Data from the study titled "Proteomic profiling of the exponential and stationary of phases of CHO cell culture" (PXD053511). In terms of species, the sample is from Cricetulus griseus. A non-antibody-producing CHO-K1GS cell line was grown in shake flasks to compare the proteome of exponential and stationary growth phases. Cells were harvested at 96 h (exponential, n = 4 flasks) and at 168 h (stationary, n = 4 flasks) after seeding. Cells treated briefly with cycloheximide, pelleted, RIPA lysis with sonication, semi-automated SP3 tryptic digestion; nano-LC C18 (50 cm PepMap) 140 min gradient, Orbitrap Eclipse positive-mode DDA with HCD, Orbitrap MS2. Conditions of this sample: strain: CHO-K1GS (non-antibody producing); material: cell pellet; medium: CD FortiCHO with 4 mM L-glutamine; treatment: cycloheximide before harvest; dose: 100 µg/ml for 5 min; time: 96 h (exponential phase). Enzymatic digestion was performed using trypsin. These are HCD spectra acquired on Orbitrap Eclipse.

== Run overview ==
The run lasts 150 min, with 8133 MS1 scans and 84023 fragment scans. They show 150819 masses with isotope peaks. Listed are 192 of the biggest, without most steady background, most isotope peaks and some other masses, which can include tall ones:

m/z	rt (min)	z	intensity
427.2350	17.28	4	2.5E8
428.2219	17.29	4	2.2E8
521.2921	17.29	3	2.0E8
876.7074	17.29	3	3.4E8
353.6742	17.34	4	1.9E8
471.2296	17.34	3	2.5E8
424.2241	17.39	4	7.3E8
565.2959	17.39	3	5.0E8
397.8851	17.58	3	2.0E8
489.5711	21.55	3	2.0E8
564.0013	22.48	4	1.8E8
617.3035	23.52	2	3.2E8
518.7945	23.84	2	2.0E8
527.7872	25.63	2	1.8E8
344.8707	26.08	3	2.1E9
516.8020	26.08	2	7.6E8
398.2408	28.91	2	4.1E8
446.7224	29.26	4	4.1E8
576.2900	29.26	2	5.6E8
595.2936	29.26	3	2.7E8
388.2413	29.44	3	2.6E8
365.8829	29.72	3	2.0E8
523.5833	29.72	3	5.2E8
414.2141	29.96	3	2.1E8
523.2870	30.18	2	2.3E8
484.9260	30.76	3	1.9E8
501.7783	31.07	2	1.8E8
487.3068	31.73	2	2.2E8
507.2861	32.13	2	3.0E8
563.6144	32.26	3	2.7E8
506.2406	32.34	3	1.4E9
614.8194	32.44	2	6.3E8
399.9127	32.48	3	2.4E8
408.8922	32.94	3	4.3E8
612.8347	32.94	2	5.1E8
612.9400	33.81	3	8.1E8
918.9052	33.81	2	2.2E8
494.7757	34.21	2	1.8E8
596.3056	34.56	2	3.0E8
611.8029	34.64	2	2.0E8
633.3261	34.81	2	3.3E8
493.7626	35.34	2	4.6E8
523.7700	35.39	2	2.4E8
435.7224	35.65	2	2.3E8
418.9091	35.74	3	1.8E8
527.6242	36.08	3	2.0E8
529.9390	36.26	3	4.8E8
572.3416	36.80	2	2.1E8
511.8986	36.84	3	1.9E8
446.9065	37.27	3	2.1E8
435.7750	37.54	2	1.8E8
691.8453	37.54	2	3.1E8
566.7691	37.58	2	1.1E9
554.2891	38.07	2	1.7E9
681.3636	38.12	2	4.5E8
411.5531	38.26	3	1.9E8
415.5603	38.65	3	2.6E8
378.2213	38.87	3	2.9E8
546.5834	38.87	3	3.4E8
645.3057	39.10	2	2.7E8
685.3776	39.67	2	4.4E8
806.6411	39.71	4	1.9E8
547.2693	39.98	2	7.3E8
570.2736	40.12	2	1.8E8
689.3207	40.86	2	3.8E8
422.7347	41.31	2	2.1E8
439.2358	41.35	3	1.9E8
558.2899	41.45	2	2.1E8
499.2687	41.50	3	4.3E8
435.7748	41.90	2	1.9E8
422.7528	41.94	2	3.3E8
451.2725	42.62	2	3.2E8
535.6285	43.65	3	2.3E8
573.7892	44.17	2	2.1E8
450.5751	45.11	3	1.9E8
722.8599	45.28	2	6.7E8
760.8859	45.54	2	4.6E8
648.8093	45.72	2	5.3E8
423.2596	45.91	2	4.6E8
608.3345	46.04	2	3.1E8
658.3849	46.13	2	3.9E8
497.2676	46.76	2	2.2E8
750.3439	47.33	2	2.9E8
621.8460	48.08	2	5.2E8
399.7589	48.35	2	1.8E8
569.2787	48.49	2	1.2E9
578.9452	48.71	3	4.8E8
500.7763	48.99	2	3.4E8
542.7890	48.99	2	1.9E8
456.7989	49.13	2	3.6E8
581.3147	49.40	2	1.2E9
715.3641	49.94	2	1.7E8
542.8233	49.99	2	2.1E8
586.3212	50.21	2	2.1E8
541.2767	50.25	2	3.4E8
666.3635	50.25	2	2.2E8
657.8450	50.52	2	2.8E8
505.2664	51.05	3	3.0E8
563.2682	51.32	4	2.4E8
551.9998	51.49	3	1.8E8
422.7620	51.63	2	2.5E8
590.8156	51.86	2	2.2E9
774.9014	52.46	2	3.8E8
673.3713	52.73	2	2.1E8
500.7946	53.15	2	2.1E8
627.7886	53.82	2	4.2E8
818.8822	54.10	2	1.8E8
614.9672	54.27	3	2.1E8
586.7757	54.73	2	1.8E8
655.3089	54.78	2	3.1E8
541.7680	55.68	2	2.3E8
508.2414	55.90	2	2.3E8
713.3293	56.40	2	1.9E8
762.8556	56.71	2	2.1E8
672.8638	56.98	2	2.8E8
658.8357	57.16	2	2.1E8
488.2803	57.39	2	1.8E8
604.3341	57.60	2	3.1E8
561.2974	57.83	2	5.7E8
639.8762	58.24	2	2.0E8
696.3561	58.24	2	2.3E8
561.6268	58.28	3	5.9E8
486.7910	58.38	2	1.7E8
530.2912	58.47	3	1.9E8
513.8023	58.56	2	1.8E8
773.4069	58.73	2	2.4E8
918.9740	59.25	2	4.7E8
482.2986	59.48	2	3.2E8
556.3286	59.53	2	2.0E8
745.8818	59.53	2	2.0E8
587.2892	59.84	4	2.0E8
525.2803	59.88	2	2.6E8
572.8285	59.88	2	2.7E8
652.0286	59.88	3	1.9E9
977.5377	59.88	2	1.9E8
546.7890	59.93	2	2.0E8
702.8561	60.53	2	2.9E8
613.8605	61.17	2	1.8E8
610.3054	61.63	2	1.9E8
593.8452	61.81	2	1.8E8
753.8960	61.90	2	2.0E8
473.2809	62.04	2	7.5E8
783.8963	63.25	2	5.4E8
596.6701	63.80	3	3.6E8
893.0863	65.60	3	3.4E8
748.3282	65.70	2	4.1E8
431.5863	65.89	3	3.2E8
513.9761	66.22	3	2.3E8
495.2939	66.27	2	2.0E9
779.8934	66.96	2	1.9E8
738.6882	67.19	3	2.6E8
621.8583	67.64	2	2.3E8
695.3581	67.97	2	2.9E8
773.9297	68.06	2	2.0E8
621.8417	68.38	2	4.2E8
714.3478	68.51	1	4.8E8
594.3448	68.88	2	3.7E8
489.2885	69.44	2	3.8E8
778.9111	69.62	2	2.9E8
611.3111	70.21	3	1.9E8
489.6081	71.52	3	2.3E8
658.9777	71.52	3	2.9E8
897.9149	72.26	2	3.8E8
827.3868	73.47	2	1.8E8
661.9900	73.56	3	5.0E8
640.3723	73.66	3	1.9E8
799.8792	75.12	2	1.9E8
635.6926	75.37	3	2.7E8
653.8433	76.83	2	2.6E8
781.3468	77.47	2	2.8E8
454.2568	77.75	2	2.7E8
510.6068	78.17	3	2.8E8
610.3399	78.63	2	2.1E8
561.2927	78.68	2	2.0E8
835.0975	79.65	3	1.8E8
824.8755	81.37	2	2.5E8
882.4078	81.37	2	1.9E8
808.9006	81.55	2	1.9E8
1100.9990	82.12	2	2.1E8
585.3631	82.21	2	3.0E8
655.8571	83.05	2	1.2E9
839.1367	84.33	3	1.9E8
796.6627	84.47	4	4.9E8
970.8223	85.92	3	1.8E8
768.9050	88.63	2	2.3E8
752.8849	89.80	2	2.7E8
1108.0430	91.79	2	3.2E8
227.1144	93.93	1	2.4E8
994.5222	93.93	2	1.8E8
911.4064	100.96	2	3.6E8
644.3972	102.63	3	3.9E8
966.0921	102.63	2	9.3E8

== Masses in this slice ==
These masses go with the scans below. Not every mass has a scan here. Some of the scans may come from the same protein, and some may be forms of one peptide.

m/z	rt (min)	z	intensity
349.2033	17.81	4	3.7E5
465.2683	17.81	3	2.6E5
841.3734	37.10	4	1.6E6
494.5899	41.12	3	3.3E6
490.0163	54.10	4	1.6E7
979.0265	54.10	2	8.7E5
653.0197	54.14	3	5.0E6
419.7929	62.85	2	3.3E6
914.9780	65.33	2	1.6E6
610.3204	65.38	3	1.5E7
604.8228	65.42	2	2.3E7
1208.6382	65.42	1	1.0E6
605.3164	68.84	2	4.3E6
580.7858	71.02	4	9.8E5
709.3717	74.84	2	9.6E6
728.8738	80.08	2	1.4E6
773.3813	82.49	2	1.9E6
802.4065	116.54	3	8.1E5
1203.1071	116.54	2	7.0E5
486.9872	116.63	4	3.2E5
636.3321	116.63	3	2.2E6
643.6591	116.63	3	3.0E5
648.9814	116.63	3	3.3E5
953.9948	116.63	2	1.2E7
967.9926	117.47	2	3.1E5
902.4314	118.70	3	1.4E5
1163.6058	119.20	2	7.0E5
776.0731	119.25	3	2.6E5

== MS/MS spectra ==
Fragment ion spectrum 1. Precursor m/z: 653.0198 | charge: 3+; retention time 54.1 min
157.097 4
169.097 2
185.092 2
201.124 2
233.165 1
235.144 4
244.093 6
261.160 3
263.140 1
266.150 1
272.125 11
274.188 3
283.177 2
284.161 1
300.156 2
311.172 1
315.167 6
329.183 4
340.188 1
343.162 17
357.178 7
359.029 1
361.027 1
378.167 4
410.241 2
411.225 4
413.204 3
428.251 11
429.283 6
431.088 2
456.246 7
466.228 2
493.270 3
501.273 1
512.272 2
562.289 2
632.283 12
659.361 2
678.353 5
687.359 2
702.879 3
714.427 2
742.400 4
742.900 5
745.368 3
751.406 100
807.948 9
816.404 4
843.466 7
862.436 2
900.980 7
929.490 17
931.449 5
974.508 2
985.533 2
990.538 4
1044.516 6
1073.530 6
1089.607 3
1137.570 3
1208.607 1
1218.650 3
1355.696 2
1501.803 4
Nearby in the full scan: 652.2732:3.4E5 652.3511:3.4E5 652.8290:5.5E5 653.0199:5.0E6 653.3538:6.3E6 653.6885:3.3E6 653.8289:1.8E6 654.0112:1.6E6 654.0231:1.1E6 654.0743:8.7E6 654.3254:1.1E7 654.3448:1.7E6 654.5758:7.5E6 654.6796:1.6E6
Candidates:
* VGDAIPSVEVFEREPGKK	0.99
Annotation:
157.097	b2
185.092	PS internal
244.093	GDA internal
266.150	PSV-H2O internal
272.125	b3
283.177	PGK internal
284.161	PSV internal
300.156	DAI internal
315.167	a4
343.162	b4
357.178	GDAI internal
413.204	PSVE internal
428.251	a5
429.283	y4
456.246	b5
512.272	PSVEV internal
659.361	y11^2
702.879	y12^2
714.427	y6
742.400	y13-H2O^2
742.900	y13-H2O^2 isotope
751.406	y13^2
807.948	y14^2
843.466	y7
900.980	y16^2
929.490	y17^2
990.538	y8
1089.607	y9
1218.650	y10
1501.803	y13

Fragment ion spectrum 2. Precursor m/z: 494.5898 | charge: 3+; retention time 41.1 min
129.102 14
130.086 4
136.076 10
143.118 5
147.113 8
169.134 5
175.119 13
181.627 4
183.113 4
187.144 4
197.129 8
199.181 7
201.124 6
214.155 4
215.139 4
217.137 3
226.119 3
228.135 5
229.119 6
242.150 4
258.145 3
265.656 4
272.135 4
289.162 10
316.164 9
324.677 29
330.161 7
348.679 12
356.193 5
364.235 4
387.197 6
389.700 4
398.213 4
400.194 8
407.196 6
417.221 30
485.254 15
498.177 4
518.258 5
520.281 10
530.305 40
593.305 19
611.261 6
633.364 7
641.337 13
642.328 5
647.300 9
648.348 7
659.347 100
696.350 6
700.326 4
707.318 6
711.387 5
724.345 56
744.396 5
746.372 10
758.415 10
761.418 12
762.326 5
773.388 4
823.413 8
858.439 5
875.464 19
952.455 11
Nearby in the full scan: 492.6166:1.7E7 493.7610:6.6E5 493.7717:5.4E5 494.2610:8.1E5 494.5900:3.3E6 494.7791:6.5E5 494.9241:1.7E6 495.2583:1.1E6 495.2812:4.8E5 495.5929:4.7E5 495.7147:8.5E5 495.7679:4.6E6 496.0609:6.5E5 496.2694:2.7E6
Candidates:
* LLHDNMVEIQNR	0.99
Annotation:
175.119	y1
199.181	a2
201.124	VE-CO internal
214.155	IQ-CO internal
229.119	VE internal
242.150	IQ internal
265.656	y4^2
272.135	y2-NH3
289.162	y2
364.235	b3
400.194	y3-NH3
417.221	y3
498.177	HDNM internal
530.305	y4
593.305	b5
641.337	y5-H2O
659.347	y5
696.350	a6
707.318	b6-NH3
724.345	b6
758.415	y6
823.413	b7
952.455	b8
Looks chimeric with: INQILMEK/2 at m/z 494.78, with y1 147.113, b2 228.135, b3 356.193, y3 407.196, y4 520.281, y5 633.364, y6 761.418, y7 875.464

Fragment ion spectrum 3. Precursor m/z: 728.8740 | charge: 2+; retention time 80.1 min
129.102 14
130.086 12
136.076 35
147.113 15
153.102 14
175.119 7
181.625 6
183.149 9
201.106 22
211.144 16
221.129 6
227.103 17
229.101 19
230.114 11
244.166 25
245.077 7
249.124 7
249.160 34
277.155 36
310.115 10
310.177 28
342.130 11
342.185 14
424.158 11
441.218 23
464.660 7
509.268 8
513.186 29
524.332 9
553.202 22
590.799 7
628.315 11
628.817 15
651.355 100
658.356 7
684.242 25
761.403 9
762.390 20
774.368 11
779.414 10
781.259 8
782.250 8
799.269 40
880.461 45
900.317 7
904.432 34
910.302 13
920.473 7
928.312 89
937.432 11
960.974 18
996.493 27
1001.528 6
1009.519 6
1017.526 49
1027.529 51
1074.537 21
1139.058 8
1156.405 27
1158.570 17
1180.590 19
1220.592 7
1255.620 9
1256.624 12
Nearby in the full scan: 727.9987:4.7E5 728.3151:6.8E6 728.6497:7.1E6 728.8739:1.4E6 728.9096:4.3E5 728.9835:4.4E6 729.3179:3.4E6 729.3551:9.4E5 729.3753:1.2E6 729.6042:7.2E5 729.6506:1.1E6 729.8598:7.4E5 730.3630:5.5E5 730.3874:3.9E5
Candidates:
* IYYPDFIVSDPK	0.90
Annotation:
129.102	y1-H2O
130.086	y1-NH3
136.076	imm. Y
147.113	y1
244.166	y2
249.160	a2
277.155	b2
509.268	y9^2
590.799	y10^2
920.473	y8
1017.526	y9
1180.590	y10

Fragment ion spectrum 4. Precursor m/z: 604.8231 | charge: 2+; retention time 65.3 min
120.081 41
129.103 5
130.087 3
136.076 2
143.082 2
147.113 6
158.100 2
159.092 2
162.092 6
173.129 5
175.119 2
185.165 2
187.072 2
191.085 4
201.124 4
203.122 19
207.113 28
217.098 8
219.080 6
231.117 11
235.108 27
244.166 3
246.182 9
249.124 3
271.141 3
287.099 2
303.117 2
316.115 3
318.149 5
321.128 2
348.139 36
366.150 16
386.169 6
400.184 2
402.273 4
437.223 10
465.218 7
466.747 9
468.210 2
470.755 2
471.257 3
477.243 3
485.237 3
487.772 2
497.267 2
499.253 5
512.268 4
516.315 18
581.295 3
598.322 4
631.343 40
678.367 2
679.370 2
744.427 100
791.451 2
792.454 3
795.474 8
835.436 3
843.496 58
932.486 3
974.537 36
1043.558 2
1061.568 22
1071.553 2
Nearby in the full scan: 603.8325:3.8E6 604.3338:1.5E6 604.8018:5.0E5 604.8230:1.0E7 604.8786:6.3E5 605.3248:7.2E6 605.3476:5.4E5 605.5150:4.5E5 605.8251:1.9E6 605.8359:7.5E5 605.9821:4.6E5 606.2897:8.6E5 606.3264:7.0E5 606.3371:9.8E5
Candidates:
* FSMVIDNGVVK	0.99
Annotation:
120.081	imm. F
129.103	y1-H2O
130.087	y1-NH3
147.113	y1
191.085	SM-CO internal
203.122	MV-CO internal
207.113	a2
217.098	b2-H2O
219.080	SM internal
231.117	MV internal
235.108	b2
246.182	y2
271.141	NGV internal
287.099	DNG internal
318.149	SMV internal
348.139	b3-H2O
366.150	b3
386.169	DNGV internal
400.184	IDNG internal
402.273	y4
437.223	a4
465.218	b4
487.772	y9^2
516.315	y5
631.343	y6
744.427	y7
843.496	y8
974.537	y9
1043.558	y10-H2O
1061.568	y10

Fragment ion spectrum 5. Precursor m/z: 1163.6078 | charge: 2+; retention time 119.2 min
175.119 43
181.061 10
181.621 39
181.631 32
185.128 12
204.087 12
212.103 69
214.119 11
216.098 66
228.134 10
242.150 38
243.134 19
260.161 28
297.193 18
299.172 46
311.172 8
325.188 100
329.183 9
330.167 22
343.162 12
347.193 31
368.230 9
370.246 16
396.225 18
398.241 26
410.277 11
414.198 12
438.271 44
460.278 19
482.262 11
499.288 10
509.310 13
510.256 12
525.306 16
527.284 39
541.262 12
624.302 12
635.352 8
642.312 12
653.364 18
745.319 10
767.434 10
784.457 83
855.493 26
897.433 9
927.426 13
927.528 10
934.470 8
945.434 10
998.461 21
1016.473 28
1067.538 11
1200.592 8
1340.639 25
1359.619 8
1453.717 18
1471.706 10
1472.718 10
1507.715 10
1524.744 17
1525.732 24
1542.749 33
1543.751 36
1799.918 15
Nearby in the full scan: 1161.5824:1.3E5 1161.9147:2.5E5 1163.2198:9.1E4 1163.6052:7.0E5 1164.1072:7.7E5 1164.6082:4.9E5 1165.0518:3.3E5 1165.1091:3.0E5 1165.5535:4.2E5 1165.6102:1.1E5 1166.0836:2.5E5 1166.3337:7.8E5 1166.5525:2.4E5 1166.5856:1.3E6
Candidates:
* ALNVEPDGTGLTCSLAPNIISQL	0.99
Annotation:
185.128	b2
216.098	GTG internal
242.150	y2-H2O
243.134	y2-NH3
260.161	y2
299.172	b3
325.188	PNI internal
329.183	y3-H2O
330.167	y3-NH3
343.162	NVE internal
347.193	y3
370.246	a4
396.225	LAPN internal
398.241	b4
438.271	PNII internal
460.278	y4
499.288	a5
510.256	b5-NH3
525.306	PNIIS internal
527.284	b5
541.262	PDGTGL internal
653.364	PNIISQ internal
767.434	y7-NH3
784.457	y7
855.493	y8
897.433	b9
1067.538	b11
1471.706	b15
1472.718	b15 isotope
1524.744	b16-H2O
1525.732	b16-NH3
1542.749	b16
1543.751	b16 isotope
1799.918	y18

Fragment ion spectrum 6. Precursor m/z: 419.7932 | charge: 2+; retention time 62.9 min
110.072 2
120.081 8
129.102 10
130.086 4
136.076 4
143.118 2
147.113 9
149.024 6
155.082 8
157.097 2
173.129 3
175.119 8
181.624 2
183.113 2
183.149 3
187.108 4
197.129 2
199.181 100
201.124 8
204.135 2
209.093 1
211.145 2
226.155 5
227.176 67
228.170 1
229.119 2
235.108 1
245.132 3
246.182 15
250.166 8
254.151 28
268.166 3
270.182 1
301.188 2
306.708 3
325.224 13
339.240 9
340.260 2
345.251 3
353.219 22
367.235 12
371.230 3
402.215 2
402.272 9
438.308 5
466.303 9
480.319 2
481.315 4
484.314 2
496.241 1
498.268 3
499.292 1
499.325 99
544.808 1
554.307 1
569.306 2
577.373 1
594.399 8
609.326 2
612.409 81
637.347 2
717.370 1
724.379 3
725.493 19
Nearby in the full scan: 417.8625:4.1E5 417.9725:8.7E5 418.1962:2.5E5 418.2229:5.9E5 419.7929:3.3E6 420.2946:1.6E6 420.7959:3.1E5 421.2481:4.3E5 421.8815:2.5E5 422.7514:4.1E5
Candidates:
* LLLPGVVK	0.99
Annotation:
129.102	y1-H2O
130.086	y1-NH3
147.113	y1
155.082	PG internal
157.097	GV internal
183.149	LP-CO internal
199.181	a2
211.145	LP internal
227.176	b2
228.170	y2-H2O
246.182	y2
250.166	y5^2
254.151	PGV internal
268.166	LPG internal
306.708	y6^2
340.260	b3
345.251	y3
353.219	PGVV internal
367.235	LPGV internal
402.272	y4
499.325	y5
612.409	y6
725.493	y7

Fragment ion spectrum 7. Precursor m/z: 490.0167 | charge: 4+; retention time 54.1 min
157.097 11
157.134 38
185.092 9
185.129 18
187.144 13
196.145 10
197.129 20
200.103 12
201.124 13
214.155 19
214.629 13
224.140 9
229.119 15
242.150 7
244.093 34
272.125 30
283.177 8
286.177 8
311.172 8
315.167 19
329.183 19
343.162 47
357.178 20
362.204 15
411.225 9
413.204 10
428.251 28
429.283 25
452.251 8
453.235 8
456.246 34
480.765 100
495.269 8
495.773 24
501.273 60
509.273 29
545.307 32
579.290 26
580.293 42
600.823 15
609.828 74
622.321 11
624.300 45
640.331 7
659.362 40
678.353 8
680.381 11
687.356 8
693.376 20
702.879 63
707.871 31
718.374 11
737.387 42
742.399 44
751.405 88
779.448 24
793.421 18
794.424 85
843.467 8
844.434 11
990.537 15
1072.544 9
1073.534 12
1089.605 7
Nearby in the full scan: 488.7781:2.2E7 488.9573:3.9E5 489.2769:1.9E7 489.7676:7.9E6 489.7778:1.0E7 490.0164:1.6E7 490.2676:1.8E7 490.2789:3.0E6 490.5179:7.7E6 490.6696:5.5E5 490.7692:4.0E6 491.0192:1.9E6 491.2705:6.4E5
Same neutral mass as scan 1, in a different charge state and at about the same time. Shared peaks include scan 1's b5, y4, y7, y8, y9, y11^2, y12^2 and y13^2.
Candidates:
* VGDAIPSVEVFEREPGKK	0.99
Annotation:
157.097	b2
157.134	AI-CO internal
185.092	PS internal
185.129	AI internal
201.124	VE-CO internal
229.119	VE internal
244.093	GDA internal
272.125	b3
283.177	PGK internal
315.167	a4
343.162	b4
357.178	GDAI internal
413.204	PSVE internal
428.251	a5
429.283	y4
456.246	b5
495.773	y8^2
501.273	y13^3
545.307	y9^2
600.823	y10-H2O^2
609.828	y10^2
622.321	b7-H2O
640.331	b7
659.362	y11^2
702.879	y12^2
742.399	y13-H2O^2
751.405	y13^2
843.467	y7
990.537	y8
1089.605	y9

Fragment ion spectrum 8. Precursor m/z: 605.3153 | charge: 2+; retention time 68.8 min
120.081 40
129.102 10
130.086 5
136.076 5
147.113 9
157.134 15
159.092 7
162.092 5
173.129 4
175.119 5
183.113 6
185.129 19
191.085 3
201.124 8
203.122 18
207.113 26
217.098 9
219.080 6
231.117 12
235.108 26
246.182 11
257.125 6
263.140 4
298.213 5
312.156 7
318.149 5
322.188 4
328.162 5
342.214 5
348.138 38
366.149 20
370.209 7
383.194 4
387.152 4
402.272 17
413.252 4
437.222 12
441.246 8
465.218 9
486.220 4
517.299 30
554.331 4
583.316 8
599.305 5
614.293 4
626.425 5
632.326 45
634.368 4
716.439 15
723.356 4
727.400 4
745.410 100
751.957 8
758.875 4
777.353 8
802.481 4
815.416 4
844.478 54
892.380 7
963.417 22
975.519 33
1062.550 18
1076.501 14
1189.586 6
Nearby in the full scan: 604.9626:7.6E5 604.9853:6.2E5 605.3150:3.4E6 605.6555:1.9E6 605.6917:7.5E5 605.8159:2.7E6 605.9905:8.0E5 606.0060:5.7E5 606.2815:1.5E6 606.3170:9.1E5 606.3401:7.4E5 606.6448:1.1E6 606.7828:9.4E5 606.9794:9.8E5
Relative to scan 4, this peptide measures about 0.98 Da heavier. The peaks in common include that scan's b2, b3, b4, y1, y2 and y4. Moved by the same mass: that scan's y5 to 517.299, y6 to 632.326, y7 to 745.410, y8 to 844.478, y9 to 975.519.
Candidates:
* FSMVIDN[Deamidated]GVVK	0.99
Annotation:
120.081	imm. F
129.102	y1-H2O
130.086	y1-NH3
147.113	y1
191.085	SM-CO internal
203.122	MV-CO internal
207.113	a2
217.098	b2-H2O
219.080	SM internal
231.117	MV internal
235.108	b2
246.182	y2
318.149	SMV internal
348.138	b3-H2O
366.149	b3
387.152	DN[Deamidated]GV internal
402.272	y4
437.222	a4
465.218	b4
517.299	y5
632.326	y6
727.400	y7-H2O
745.410	y7
844.478	y8
975.519	y9
1062.550	y10

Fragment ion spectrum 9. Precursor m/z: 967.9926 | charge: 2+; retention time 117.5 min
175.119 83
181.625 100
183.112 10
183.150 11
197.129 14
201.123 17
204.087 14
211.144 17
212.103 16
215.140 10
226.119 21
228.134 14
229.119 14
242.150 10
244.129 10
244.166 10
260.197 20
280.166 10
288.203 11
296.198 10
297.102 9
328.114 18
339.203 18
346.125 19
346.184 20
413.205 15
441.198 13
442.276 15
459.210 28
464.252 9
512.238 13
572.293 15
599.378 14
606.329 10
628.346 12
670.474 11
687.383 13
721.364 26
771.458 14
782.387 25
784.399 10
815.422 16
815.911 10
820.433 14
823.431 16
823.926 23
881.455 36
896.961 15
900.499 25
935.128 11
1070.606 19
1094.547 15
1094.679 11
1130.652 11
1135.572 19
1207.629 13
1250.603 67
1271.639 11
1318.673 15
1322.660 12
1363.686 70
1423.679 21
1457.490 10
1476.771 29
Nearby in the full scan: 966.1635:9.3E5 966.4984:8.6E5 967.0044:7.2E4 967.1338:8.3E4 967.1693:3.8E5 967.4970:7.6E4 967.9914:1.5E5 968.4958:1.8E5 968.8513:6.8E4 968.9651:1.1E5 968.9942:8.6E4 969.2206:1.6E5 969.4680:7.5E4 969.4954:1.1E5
Candidates:
* ETDLLLDDSLVS[Formyl]LFGNR	0.90
Annotation:
175.119	y1
328.114	b3-H2O
346.125	b3
346.184	y3
441.198	b4-H2O
459.210	b4
572.293	b5
721.364	y6
782.387	b7-H2O
820.433	y7
1135.572	y10
1250.603	y11
1363.686	y12
1476.771	y13

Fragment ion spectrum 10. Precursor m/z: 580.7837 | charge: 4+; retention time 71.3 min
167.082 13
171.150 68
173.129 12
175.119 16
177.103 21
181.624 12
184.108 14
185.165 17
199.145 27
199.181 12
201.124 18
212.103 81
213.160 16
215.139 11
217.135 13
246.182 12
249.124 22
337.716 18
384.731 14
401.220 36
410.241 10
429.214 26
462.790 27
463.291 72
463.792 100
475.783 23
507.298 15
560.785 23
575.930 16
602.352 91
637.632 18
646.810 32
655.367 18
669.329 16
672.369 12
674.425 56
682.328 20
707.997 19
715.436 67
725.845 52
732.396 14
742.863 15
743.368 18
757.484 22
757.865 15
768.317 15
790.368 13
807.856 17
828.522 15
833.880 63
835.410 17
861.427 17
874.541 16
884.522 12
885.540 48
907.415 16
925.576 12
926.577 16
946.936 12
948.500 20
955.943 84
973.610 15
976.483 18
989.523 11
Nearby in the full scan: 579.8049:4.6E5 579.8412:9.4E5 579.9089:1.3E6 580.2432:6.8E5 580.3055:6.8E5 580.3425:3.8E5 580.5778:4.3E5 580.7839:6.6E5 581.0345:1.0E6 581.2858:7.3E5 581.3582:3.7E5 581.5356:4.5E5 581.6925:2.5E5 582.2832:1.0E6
Candidates:
* VVPNPFSESAGDMKEWYHVK	0.99
Annotation:
171.150	a2
199.145	b2
246.182	y2
410.241	b4
507.298	b5
560.785	y8^2
637.632	y16^3
646.810	y10^2
682.328	y11^2
707.997	y18^3
725.845	y12^2
790.368	y13^2
833.880	y14^2
861.427	y6
907.415	y15^2
946.936	y16-H2O^2
955.943	y16^2
989.523	y7

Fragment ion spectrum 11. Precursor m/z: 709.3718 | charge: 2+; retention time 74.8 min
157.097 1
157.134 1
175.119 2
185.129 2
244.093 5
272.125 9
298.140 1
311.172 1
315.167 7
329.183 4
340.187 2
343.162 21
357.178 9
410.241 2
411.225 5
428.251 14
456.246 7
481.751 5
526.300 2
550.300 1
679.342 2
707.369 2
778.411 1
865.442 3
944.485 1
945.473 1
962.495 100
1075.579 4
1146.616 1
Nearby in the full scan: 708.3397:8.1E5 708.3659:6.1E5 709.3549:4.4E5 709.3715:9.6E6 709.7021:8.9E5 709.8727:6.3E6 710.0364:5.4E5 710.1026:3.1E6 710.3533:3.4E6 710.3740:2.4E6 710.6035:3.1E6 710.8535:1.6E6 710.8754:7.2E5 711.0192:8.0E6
Relative to scan 1, the neutral mass is about 539.31 Da lighter. Recurring here: that scan's b2, b3, b4 and b5. Shifted by that mass, divided by the ion's charge: that scan's y6 to 175.119 (y1 here), y9 to 550.300 (y4 here), y10 to 679.342 (y5 here), y13 to 962.495 (y8 here), y13^2 to 481.751 (y8^2 here).
Candidates:
* VGDAIPSVEVFER	0.99
Annotation:
157.097	b2
157.134	AI-CO internal
175.119	y1
185.129	AI internal
244.093	GDA internal
272.125	b3
315.167	a4
343.162	b4
357.178	GDAI internal
428.251	a5
456.246	b5
481.751	y8^2
550.300	y4
679.342	y5
778.411	y6
865.442	y7
944.485	y8-H2O
945.473	y8-NH3
962.495	y8
1075.579	y9
1146.616	y10

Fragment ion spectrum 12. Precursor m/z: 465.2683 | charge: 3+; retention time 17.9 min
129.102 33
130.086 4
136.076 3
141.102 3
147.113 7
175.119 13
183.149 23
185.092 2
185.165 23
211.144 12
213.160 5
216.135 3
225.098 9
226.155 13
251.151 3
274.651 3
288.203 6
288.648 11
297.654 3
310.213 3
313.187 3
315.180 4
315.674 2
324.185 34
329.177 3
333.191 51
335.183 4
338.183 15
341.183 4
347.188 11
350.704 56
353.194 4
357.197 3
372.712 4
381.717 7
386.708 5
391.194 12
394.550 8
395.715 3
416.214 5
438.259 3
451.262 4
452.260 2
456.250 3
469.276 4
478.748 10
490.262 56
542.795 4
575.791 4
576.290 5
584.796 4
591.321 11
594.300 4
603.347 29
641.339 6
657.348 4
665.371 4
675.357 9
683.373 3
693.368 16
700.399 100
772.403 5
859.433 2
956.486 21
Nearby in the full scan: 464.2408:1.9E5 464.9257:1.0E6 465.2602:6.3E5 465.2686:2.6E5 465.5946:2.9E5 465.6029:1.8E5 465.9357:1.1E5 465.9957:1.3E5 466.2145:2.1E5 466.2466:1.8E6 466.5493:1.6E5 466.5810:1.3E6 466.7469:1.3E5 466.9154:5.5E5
Candidates:
* VIPKPSPMKPGDK	0.99
Annotation:
129.102	y1-H2O
130.086	y1-NH3
147.113	y1
185.165	a2
211.144	b4-NH3^2
213.160	b2
310.213	b3
313.187	KPS internal
329.177	y6-H2O^2
338.183	y6^2
357.197	PMK internal
386.708	y7^2
394.550	y11^3
416.214	y4
478.748	y9^2
542.795	y10^2
591.321	y11^2
772.403	y7
859.433	y8
956.486	y9
Looks chimeric with: HSKPGSVPIVSER/3 at m/z 464.92, with y1 175.119, b2 225.098, b3 353.194, y3 391.194, y4 490.262, b6 594.300, y5 603.347, b7 693.368, y6 700.399

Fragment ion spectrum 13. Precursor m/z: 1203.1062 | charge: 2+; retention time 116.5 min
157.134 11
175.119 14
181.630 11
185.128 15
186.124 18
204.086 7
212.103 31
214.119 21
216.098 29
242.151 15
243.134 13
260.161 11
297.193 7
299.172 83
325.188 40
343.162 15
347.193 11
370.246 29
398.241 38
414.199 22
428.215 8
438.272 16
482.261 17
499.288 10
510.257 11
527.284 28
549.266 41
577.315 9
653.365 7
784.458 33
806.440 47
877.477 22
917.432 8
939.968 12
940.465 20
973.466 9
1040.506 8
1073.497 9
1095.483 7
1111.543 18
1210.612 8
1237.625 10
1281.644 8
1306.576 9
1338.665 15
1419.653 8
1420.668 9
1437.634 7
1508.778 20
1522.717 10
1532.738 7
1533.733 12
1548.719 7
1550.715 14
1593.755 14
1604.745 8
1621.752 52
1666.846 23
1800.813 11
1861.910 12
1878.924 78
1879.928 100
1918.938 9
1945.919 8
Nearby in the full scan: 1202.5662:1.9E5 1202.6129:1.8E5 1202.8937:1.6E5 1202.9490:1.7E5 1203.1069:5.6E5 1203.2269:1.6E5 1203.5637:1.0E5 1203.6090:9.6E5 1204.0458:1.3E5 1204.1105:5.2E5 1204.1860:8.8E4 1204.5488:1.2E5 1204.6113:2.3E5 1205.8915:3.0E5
Candidates: unknown

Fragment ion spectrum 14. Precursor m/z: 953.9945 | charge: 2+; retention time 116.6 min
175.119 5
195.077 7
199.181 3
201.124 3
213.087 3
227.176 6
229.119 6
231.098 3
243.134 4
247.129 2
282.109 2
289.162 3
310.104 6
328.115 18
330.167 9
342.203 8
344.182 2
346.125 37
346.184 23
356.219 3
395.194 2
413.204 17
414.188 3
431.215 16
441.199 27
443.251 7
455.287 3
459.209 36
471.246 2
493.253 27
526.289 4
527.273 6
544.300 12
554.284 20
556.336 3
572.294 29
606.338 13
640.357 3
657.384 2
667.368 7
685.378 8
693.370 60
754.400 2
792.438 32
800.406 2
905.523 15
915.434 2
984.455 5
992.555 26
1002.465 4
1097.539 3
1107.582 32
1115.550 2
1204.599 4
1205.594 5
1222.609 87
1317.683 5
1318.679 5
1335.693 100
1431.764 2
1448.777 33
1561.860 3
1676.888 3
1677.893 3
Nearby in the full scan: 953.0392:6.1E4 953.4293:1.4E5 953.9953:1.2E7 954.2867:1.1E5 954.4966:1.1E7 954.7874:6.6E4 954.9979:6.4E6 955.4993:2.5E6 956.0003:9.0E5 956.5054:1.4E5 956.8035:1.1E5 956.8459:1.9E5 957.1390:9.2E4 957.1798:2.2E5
Compared with scan 9, this peptide measures about 28.00 Da lighter. Shared peaks include scan 9's b3, b4, b5, y1 and y3. Shifted by that mass: scan 9's y6 to 693.370, y7 to 792.438, y10 to 1107.582, y11 to 1222.609, y12 to 1335.693.
Candidates:
* ETDLLLDDSLVSLFGNR	0.99
Annotation:
175.119	y1
199.181	LL-CO internal
201.124	SL internal
213.087	b2-H2O
227.176	LL internal
229.119	DL internal
231.098	b2
289.162	y2
328.115	b3-H2O
330.167	TDL internal
342.203	DLL internal
346.125	b3
346.184	y3
431.215	a4
441.199	b4-H2O
443.251	TDLL internal
455.287	DLLL internal
459.209	b4
493.253	y4
544.300	a5
572.294	b5
606.338	y5
657.384	a6
667.368	b6-H2O
685.378	b6
693.370	y6
792.438	y7
800.406	b7
905.523	y8
915.434	b8
984.455	b9-H2O
992.555	y9
1002.465	b9
1097.539	b10-H2O
1107.582	y10
1115.550	b10
1204.599	y11-H2O
1205.594	y11-H2O isotope
1222.609	y11
1317.683	y12-H2O
1318.679	y12-H2O isotope
1335.693	y12
1431.764	y13-NH3
1448.777	y13
1561.860	y14
1676.888	y15
1677.893	y15 isotope

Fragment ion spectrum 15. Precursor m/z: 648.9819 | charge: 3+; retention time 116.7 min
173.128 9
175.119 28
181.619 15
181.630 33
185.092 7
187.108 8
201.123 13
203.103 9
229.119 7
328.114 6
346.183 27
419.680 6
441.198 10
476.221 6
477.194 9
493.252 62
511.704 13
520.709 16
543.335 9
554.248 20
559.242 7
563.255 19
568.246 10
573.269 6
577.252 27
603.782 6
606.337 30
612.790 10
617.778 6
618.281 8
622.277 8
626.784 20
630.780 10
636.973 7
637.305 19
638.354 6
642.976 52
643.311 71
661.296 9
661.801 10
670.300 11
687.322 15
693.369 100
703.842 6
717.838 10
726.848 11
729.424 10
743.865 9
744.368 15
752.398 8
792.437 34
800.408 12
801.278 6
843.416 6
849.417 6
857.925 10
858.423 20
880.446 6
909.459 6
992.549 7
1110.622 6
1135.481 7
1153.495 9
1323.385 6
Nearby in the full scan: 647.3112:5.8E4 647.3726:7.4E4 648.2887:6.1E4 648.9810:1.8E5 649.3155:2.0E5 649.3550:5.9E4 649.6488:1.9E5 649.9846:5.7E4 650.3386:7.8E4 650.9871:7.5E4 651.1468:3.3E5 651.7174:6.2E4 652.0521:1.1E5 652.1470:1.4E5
Relative to scan 14, the neutral mass is about 37.95 Da heavier. Shared peaks include that scan's b7, y1, y3, y4, y5, y6, y7 and y9. Shifted by that mass: that scan's b10 to 1153.495.
Candidates:
* ETDLLLDDSLVSLFGNR and a calcium ion in place of two protons (+37.947 Da), position not fixed by the fragments	0.90
Annotation:
173.128	SL-CO internal
175.119	y1
187.108	VS internal
201.123	SL internal
203.103	a2
229.119	DL internal
328.114	b3-H2O
346.183	y3
441.198	b4-H2O
476.221	y4-NH3
493.252	y4
573.269	y10^2
606.337	y5
630.780	y11^2
642.976	precursor-H2O^3
643.311	precursor-NH3^3
687.322	y12^2
693.369	y6
743.865	y13^2
744.368	y13^2 isotope
792.437	y7
800.408	b7
857.925	y15^2
858.423	y15^2 isotope
992.549	y9
1135.481	b10-H2O
1153.495	b10

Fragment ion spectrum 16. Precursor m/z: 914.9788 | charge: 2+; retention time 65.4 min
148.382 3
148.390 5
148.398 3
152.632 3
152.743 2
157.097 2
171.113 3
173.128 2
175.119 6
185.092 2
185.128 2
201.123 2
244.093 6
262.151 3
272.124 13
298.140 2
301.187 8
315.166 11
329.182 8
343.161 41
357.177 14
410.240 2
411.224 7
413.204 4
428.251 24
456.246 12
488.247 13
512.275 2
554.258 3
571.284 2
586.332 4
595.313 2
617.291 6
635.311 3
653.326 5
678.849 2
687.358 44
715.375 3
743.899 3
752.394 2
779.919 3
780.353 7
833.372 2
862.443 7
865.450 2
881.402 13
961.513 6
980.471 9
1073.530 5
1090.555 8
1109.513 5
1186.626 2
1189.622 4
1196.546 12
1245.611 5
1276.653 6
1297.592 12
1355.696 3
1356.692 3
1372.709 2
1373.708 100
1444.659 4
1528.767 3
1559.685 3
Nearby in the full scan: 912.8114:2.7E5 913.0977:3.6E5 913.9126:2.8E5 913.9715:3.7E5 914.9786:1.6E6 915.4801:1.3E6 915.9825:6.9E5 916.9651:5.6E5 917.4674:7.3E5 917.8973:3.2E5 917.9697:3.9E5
Against scan 1, the neutral mass is about 128.09 Da lighter. Recurring here: scan 1's b2, b3, b4 and b5. Moved by the same mass: that scan's y4 to 301.187 (y3 here), y6 to 586.332 (y5 here), y7 to 715.375 (y6 here), y8 to 862.443 (y7 here), y9 to 961.513 (y8 here).
Candidates:
* VGDAIPSVEVFEREPGK	0.99
Annotation:
157.097	b2
185.092	PS internal
185.128	AI internal
244.093	GDA internal
272.124	b3
301.187	y3
315.166	a4
343.161	b4
357.177	GDAI internal
413.204	y4-NH3
428.251	a5
456.246	b5
512.275	PSVEV internal
586.332	y5
595.313	y10^2
678.849	y12-NH3^2
687.358	y12^2
715.375	y6
743.899	y13^2
862.443	y7
865.450	y16^2
961.513	y8
1073.530	y9-NH3
1090.555	y9
1189.622	y10
1276.653	y11
1355.696	y12-H2O
1356.692	y12-NH3
1373.708	y12
1528.767	b14
Looks chimeric with: AVTDFTSEVTYEPESR/2 at m/z 915.93, with b2 171.113, y1 175.119, y2 262.151, y4 488.247, y5 617.291, y6 780.353, y7 881.402, y8 980.471, y9 1109.513, y10 1196.546, y11 1297.592, y12 1444.659, y13 1559.685

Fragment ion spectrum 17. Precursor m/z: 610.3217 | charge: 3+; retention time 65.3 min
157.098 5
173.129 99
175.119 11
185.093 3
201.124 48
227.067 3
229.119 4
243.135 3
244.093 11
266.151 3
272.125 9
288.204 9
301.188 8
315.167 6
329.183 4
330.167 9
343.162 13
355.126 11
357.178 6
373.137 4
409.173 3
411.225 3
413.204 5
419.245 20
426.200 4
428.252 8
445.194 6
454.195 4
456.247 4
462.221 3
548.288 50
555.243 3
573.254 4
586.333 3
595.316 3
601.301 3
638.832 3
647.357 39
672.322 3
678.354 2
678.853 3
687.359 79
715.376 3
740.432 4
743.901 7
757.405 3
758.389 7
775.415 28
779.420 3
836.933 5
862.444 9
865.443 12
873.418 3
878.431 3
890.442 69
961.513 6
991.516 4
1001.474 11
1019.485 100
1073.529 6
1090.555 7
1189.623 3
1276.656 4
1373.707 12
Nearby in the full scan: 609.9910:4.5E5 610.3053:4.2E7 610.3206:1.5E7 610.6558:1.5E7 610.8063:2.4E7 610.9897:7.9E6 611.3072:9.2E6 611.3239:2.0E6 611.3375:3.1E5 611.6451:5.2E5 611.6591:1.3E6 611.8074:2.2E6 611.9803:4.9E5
The same neutral mass as scan 16, at another charge and at about the same time. Recurring here: scan 16's y9, y10, y10^2, y11, y12, y12^2, y13^2 and y16^2.
Candidates:
* VGDAIPSVEVFEREPGK	0.99
Annotation:
157.098	b2
244.093	GDA internal
272.125	b3
301.188	y3
315.167	a4
343.162	b4
357.178	GDAI internal
413.204	y4-NH3
428.252	a5
456.247	b5
586.333	y5
595.316	y10^2
638.832	y11^2
678.354	y12-H2O^2
678.853	y12-H2O^2 isotope
687.359	y12^2
715.376	y6
743.901	y13^2
779.420	y14^2
836.933	y15^2
862.444	y7
865.443	y16^2
961.513	y8
1073.529	y9-NH3
1090.555	y9
1189.623	y10
1276.656	y11
1373.707	y12
Looks chimeric with: SLEDQVEMLR/2 at m/z 610.31, with y1 175.119, b2 201.124, y2 288.204, b3 330.167, y3 419.245, b4 445.194, y4 548.288, b5 573.254, y5 647.357, b6 672.322, y6 775.415, y7 890.442, y8 1019.485

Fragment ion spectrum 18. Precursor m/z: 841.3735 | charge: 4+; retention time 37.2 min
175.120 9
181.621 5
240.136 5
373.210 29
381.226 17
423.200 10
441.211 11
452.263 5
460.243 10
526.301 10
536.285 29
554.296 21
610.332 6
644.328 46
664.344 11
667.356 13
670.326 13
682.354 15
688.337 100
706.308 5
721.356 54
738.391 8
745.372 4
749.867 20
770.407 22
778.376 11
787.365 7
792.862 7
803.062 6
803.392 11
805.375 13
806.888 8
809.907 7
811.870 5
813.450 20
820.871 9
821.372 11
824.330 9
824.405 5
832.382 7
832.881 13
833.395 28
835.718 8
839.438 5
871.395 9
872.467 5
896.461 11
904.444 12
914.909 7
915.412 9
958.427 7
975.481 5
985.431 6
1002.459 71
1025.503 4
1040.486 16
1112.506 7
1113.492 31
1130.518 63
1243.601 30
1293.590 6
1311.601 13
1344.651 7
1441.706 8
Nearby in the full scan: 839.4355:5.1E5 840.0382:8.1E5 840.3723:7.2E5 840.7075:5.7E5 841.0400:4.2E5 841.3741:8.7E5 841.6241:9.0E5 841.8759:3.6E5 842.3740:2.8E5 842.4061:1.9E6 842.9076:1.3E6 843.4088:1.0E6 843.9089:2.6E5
Candidates:
* EKADFDVVAGDEGNSSTGGSNGENEGTAGSAAPHK	0.90
Annotation:
240.136	b2-H2O
381.226	y3
452.263	y4
610.332	y6
667.356	y7
706.308	b6
738.391	y8
787.365	b7-H2O
805.375	b7
811.870	y18-H2O^2
820.871	y18^2
821.372	y18^2 isotope
839.438	y9
871.395	y19^2
896.461	y10
904.444	b8
914.909	y20^2
915.412	y20^2 isotope
958.427	y21^2
975.481	b9
1025.503	y11

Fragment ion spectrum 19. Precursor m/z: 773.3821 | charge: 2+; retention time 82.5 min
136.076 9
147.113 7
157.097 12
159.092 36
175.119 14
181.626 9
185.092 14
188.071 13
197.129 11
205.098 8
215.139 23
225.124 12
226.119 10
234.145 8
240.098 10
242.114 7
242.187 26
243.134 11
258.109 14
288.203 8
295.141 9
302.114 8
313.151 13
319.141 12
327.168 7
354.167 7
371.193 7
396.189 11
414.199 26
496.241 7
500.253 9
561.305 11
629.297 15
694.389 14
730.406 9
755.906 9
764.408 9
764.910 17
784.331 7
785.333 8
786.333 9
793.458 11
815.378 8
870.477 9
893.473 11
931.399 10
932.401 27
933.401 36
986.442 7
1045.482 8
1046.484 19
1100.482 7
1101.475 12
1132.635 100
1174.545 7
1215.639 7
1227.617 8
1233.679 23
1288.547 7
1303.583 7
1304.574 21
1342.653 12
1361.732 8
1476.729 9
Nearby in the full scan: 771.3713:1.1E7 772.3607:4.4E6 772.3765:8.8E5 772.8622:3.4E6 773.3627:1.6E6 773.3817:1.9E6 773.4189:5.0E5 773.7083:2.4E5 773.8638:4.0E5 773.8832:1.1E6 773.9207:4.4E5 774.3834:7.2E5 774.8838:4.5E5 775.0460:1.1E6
Candidates:
* LKPGTMIEWGNNW	0.75
* another sequence or form	0.25
Annotation:
159.092	imm. W
205.098	y1
242.187	b2
302.114	y2-NH3
319.141	y2
870.477	b8
1227.617	b11
1304.574	y11

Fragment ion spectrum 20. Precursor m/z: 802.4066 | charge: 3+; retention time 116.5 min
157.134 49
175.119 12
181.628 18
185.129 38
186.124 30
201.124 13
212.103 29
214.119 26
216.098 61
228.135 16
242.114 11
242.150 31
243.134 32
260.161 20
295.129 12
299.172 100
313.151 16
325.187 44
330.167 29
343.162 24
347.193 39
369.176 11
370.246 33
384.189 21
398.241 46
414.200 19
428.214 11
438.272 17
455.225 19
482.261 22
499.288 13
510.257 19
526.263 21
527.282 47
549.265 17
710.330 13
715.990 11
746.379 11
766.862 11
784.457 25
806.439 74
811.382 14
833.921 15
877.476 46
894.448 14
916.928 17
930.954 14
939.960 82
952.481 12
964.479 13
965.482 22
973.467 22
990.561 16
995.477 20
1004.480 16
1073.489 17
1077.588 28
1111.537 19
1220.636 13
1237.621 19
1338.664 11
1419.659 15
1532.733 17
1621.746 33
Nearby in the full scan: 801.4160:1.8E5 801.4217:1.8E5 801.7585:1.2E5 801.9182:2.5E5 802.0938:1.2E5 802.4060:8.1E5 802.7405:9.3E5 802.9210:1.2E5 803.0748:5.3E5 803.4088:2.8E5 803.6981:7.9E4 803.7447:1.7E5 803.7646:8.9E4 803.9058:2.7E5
Candidates: unassigned

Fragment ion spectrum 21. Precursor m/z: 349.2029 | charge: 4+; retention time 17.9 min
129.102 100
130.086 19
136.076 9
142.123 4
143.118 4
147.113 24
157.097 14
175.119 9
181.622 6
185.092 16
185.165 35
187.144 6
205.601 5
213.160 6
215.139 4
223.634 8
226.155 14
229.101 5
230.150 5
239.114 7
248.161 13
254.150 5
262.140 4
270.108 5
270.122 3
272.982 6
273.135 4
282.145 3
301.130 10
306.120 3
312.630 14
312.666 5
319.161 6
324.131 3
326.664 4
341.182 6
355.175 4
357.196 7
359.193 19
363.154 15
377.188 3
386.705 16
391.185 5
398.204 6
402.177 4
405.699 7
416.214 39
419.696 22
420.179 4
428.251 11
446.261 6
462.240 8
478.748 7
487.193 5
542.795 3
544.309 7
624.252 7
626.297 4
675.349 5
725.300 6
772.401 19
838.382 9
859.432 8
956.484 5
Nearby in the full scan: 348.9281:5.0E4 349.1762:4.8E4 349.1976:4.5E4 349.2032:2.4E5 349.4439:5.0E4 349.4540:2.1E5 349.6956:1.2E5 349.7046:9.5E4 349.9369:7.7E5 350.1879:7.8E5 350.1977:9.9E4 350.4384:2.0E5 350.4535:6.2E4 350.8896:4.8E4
The same neutral mass as scan 12, at another charge and at about the same time. Recurring here: scan 12's y1, y4, y7, y7^2, y8, y9, y9^2 and y10^2.
Candidates:
* VIPKPSPMKPGDK	0.99
Annotation:
129.102	y1-H2O
130.086	y1-NH3
147.113	y1
185.165	a2
213.160	b2
262.140	y2
270.108	PGD internal
282.145	PSP internal
319.161	y3
357.196	PMK internal
386.705	y7^2
398.204	y4-H2O
416.214	y4
478.748	y9^2
542.795	y10^2
544.309	y5
626.297	PMKPGD internal
675.349	y6
772.401	y7
859.432	y8
956.484	y9

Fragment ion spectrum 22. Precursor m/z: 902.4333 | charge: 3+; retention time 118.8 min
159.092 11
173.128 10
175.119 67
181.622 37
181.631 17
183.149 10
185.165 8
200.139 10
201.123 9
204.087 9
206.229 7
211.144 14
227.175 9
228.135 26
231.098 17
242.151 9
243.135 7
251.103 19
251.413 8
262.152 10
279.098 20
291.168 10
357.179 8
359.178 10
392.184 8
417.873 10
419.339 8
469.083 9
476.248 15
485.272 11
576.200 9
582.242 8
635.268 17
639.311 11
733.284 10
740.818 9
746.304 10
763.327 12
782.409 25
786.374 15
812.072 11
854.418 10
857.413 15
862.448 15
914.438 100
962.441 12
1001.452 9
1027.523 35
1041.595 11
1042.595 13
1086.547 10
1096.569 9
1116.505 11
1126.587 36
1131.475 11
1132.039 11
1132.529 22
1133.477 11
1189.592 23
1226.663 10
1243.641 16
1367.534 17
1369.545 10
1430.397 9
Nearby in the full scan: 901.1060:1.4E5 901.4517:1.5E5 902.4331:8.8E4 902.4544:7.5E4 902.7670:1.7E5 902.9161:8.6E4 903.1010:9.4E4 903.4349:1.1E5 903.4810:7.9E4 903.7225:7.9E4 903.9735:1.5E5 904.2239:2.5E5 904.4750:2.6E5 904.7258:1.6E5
Candidates:
* DYLNEGAMADTADLVVLGAFYGQGSK	0.99
Annotation:
242.151	LGA internal
251.103	a2
279.098	b2
291.168	y3
357.179	LNE internal
392.184	b3
476.248	y5
635.268	b5
639.311	y6
746.304	b7-NH3
763.327	b7
786.374	y7
857.413	y8
914.438	y9
1027.523	y10
1126.587	y11
1367.534	b13

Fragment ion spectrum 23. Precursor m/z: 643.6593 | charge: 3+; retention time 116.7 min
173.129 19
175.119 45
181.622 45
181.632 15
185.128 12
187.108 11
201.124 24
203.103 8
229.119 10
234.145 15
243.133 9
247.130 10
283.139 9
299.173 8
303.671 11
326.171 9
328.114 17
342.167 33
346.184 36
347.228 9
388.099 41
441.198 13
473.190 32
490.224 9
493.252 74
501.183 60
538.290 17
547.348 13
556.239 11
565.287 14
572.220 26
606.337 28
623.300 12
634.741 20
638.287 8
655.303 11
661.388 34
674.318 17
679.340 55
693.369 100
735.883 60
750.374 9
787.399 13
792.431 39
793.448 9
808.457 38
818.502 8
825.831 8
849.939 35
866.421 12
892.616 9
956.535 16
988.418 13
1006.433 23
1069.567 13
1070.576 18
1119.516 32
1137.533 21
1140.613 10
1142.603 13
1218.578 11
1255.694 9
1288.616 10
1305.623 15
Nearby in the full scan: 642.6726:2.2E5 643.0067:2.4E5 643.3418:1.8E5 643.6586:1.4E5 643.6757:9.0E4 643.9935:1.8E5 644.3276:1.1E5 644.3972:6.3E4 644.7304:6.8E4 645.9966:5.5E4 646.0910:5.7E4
Against scan 14, the neutral mass is about 21.98 Da heavier. Shared peaks include that scan's y1, y3, y4, y5, y6 and y7. Moved by the same mass: that scan's b10 to 1137.533.
Candidates:
* ETDLLLDDSLVSLFGNR with a sodium ion in place of a proton (+21.982 Da) (unlocalised)	0.90
Annotation:
173.129	SL-CO internal
175.119	y1
187.108	VS internal
201.124	SL internal
203.103	a2
229.119	DL internal
247.130	y4^2
303.671	y5^2
328.114	b3-H2O
346.184	y3
441.198	b4-H2O
493.252	y4
565.287	y10^2
606.337	y5
679.340	y12^2
693.369	y6
735.883	y13^2
792.431	y7
849.939	y15^2
1006.433	b9-H2O
1119.516	b10-H2O
1137.533	b10
1218.578	b11-H2O
1305.623	b12-H2O

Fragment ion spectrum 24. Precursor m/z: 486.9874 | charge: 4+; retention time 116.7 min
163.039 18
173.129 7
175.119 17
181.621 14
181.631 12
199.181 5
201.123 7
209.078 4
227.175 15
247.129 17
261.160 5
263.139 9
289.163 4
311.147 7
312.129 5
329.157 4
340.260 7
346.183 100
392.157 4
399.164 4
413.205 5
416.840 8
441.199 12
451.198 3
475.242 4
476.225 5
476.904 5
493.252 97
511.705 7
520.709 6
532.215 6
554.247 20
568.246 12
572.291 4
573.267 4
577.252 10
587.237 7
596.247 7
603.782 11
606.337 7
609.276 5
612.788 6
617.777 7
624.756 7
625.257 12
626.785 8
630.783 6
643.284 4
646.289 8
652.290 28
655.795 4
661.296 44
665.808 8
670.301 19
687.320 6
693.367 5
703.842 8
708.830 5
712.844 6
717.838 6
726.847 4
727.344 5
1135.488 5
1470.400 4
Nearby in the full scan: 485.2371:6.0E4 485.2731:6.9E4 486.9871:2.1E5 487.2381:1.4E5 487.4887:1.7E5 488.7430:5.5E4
Same neutral mass as scan 15, in a different charge state and at about the same time. The peaks in common include that scan's y1, y3, y4, y5, y6, y10^2, y11^2 and y12^2.
Candidates:
* ETDLLLDDSLVSLFGNR plus a calcium ion in place of two protons (+37.947 Da), site not determined	0.90
Annotation:
173.129	SL-CO internal
175.119	y1
199.181	LL-CO internal
201.123	SL internal
227.175	LL internal
247.129	y4^2
261.160	LF internal
289.163	y2
329.157	y3-NH3
340.260	LLL internal
346.183	y3
441.199	b4-H2O
475.242	y4-H2O
476.225	y4-NH3
493.252	y4
572.291	b5
573.267	y10^2
606.337	y5
630.783	y11^2
687.320	y12^2
693.367	y6
1135.488	b10-H2O

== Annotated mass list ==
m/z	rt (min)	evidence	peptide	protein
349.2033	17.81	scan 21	VIPKPSPMKPGDK	Lig3
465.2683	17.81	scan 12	VIPKPSPMKPGDK	Lig3
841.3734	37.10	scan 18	EKADFDVVAGDEGNSSTGGSNGENEGTAGSAAPHK	Lig3
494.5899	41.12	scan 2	LLHDNMVEIQNR	Lig3
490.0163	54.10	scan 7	VGDAIPSVEVFEREPGKK	Prdx5
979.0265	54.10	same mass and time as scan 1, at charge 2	VGDAIPSVEVFEREPGKK	Prdx5
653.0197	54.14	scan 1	VGDAIPSVEVFEREPGKK	Prdx5
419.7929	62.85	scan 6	LLLPGVVK	Lig3
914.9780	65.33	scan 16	VGDAIPSVEVFEREPGK	Prdx5
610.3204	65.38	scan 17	VGDAIPSVEVFEREPGK	Prdx5
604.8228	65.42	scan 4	FSMVIDNGVVK	Prdx5
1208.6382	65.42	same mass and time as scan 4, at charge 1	FSMVIDNGVVK	Prdx5
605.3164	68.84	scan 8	FSMVIDN[Deamidated]GVVK	Prdx5
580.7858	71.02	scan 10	VVPNPFSESAGDMKEWYHVK	Lig3
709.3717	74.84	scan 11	VGDAIPSVEVFER	Prdx5
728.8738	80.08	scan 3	IYYPDFIVSDPK	Lig3
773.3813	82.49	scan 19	LKPGTMIEWGNNW (uncertain)	Nipsnap1, if the peptide is right
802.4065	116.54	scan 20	unknown	-
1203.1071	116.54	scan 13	unknown	-
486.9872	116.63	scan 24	ETDLLLDDSLVSLFGNR plus a calcium ion in place of two protons (+37.947 Da), site not determined	Prdx5
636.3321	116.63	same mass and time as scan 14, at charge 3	ETDLLLDDSLVSLFGNR	Prdx5
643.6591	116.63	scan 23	ETDLLLDDSLVSLFGNR with a sodium ion in place of a proton (+21.982 Da); the site is not settled	Prdx5
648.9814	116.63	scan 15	ETDLLLDDSLVSLFGNR with a calcium ion in place of two protons (+37.947 Da); the site is not settled	Prdx5
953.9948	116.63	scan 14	ETDLLLDDSLVSLFGNR	Prdx5
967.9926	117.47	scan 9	ETDLLLDDSLVS[Formyl]LFGNR	Prdx5
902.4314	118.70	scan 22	DYLNEGAMADTADLVVLGAFYGQGSK	Lig3
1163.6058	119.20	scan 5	ALNVEPDGTGLTCSLAPNIISQL	Prdx5
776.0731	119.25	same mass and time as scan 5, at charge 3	ALNVEPDGTGLTCSLAPNIISQL	Prdx5

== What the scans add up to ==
- Scans 1, 4, 5, 7, 8, 9, 11, 14, 15, 16, 17, 23 and 24: 6 peptides of Peroxiredoxin-5 (Prdx5, G3I887). These scans cover residues 57-74, 159-175 and 180-213 of its 213 residues.
- Scans 2, 3, 6, 10, 12, 18, 21 and 22: 7 peptides of DNA ligase (Lig3, G3GTU1). These scans cover residues 123-142, 311-318, 617-628, 680-705, 767-778, 835-869 and 900-912 of its 1014 residues.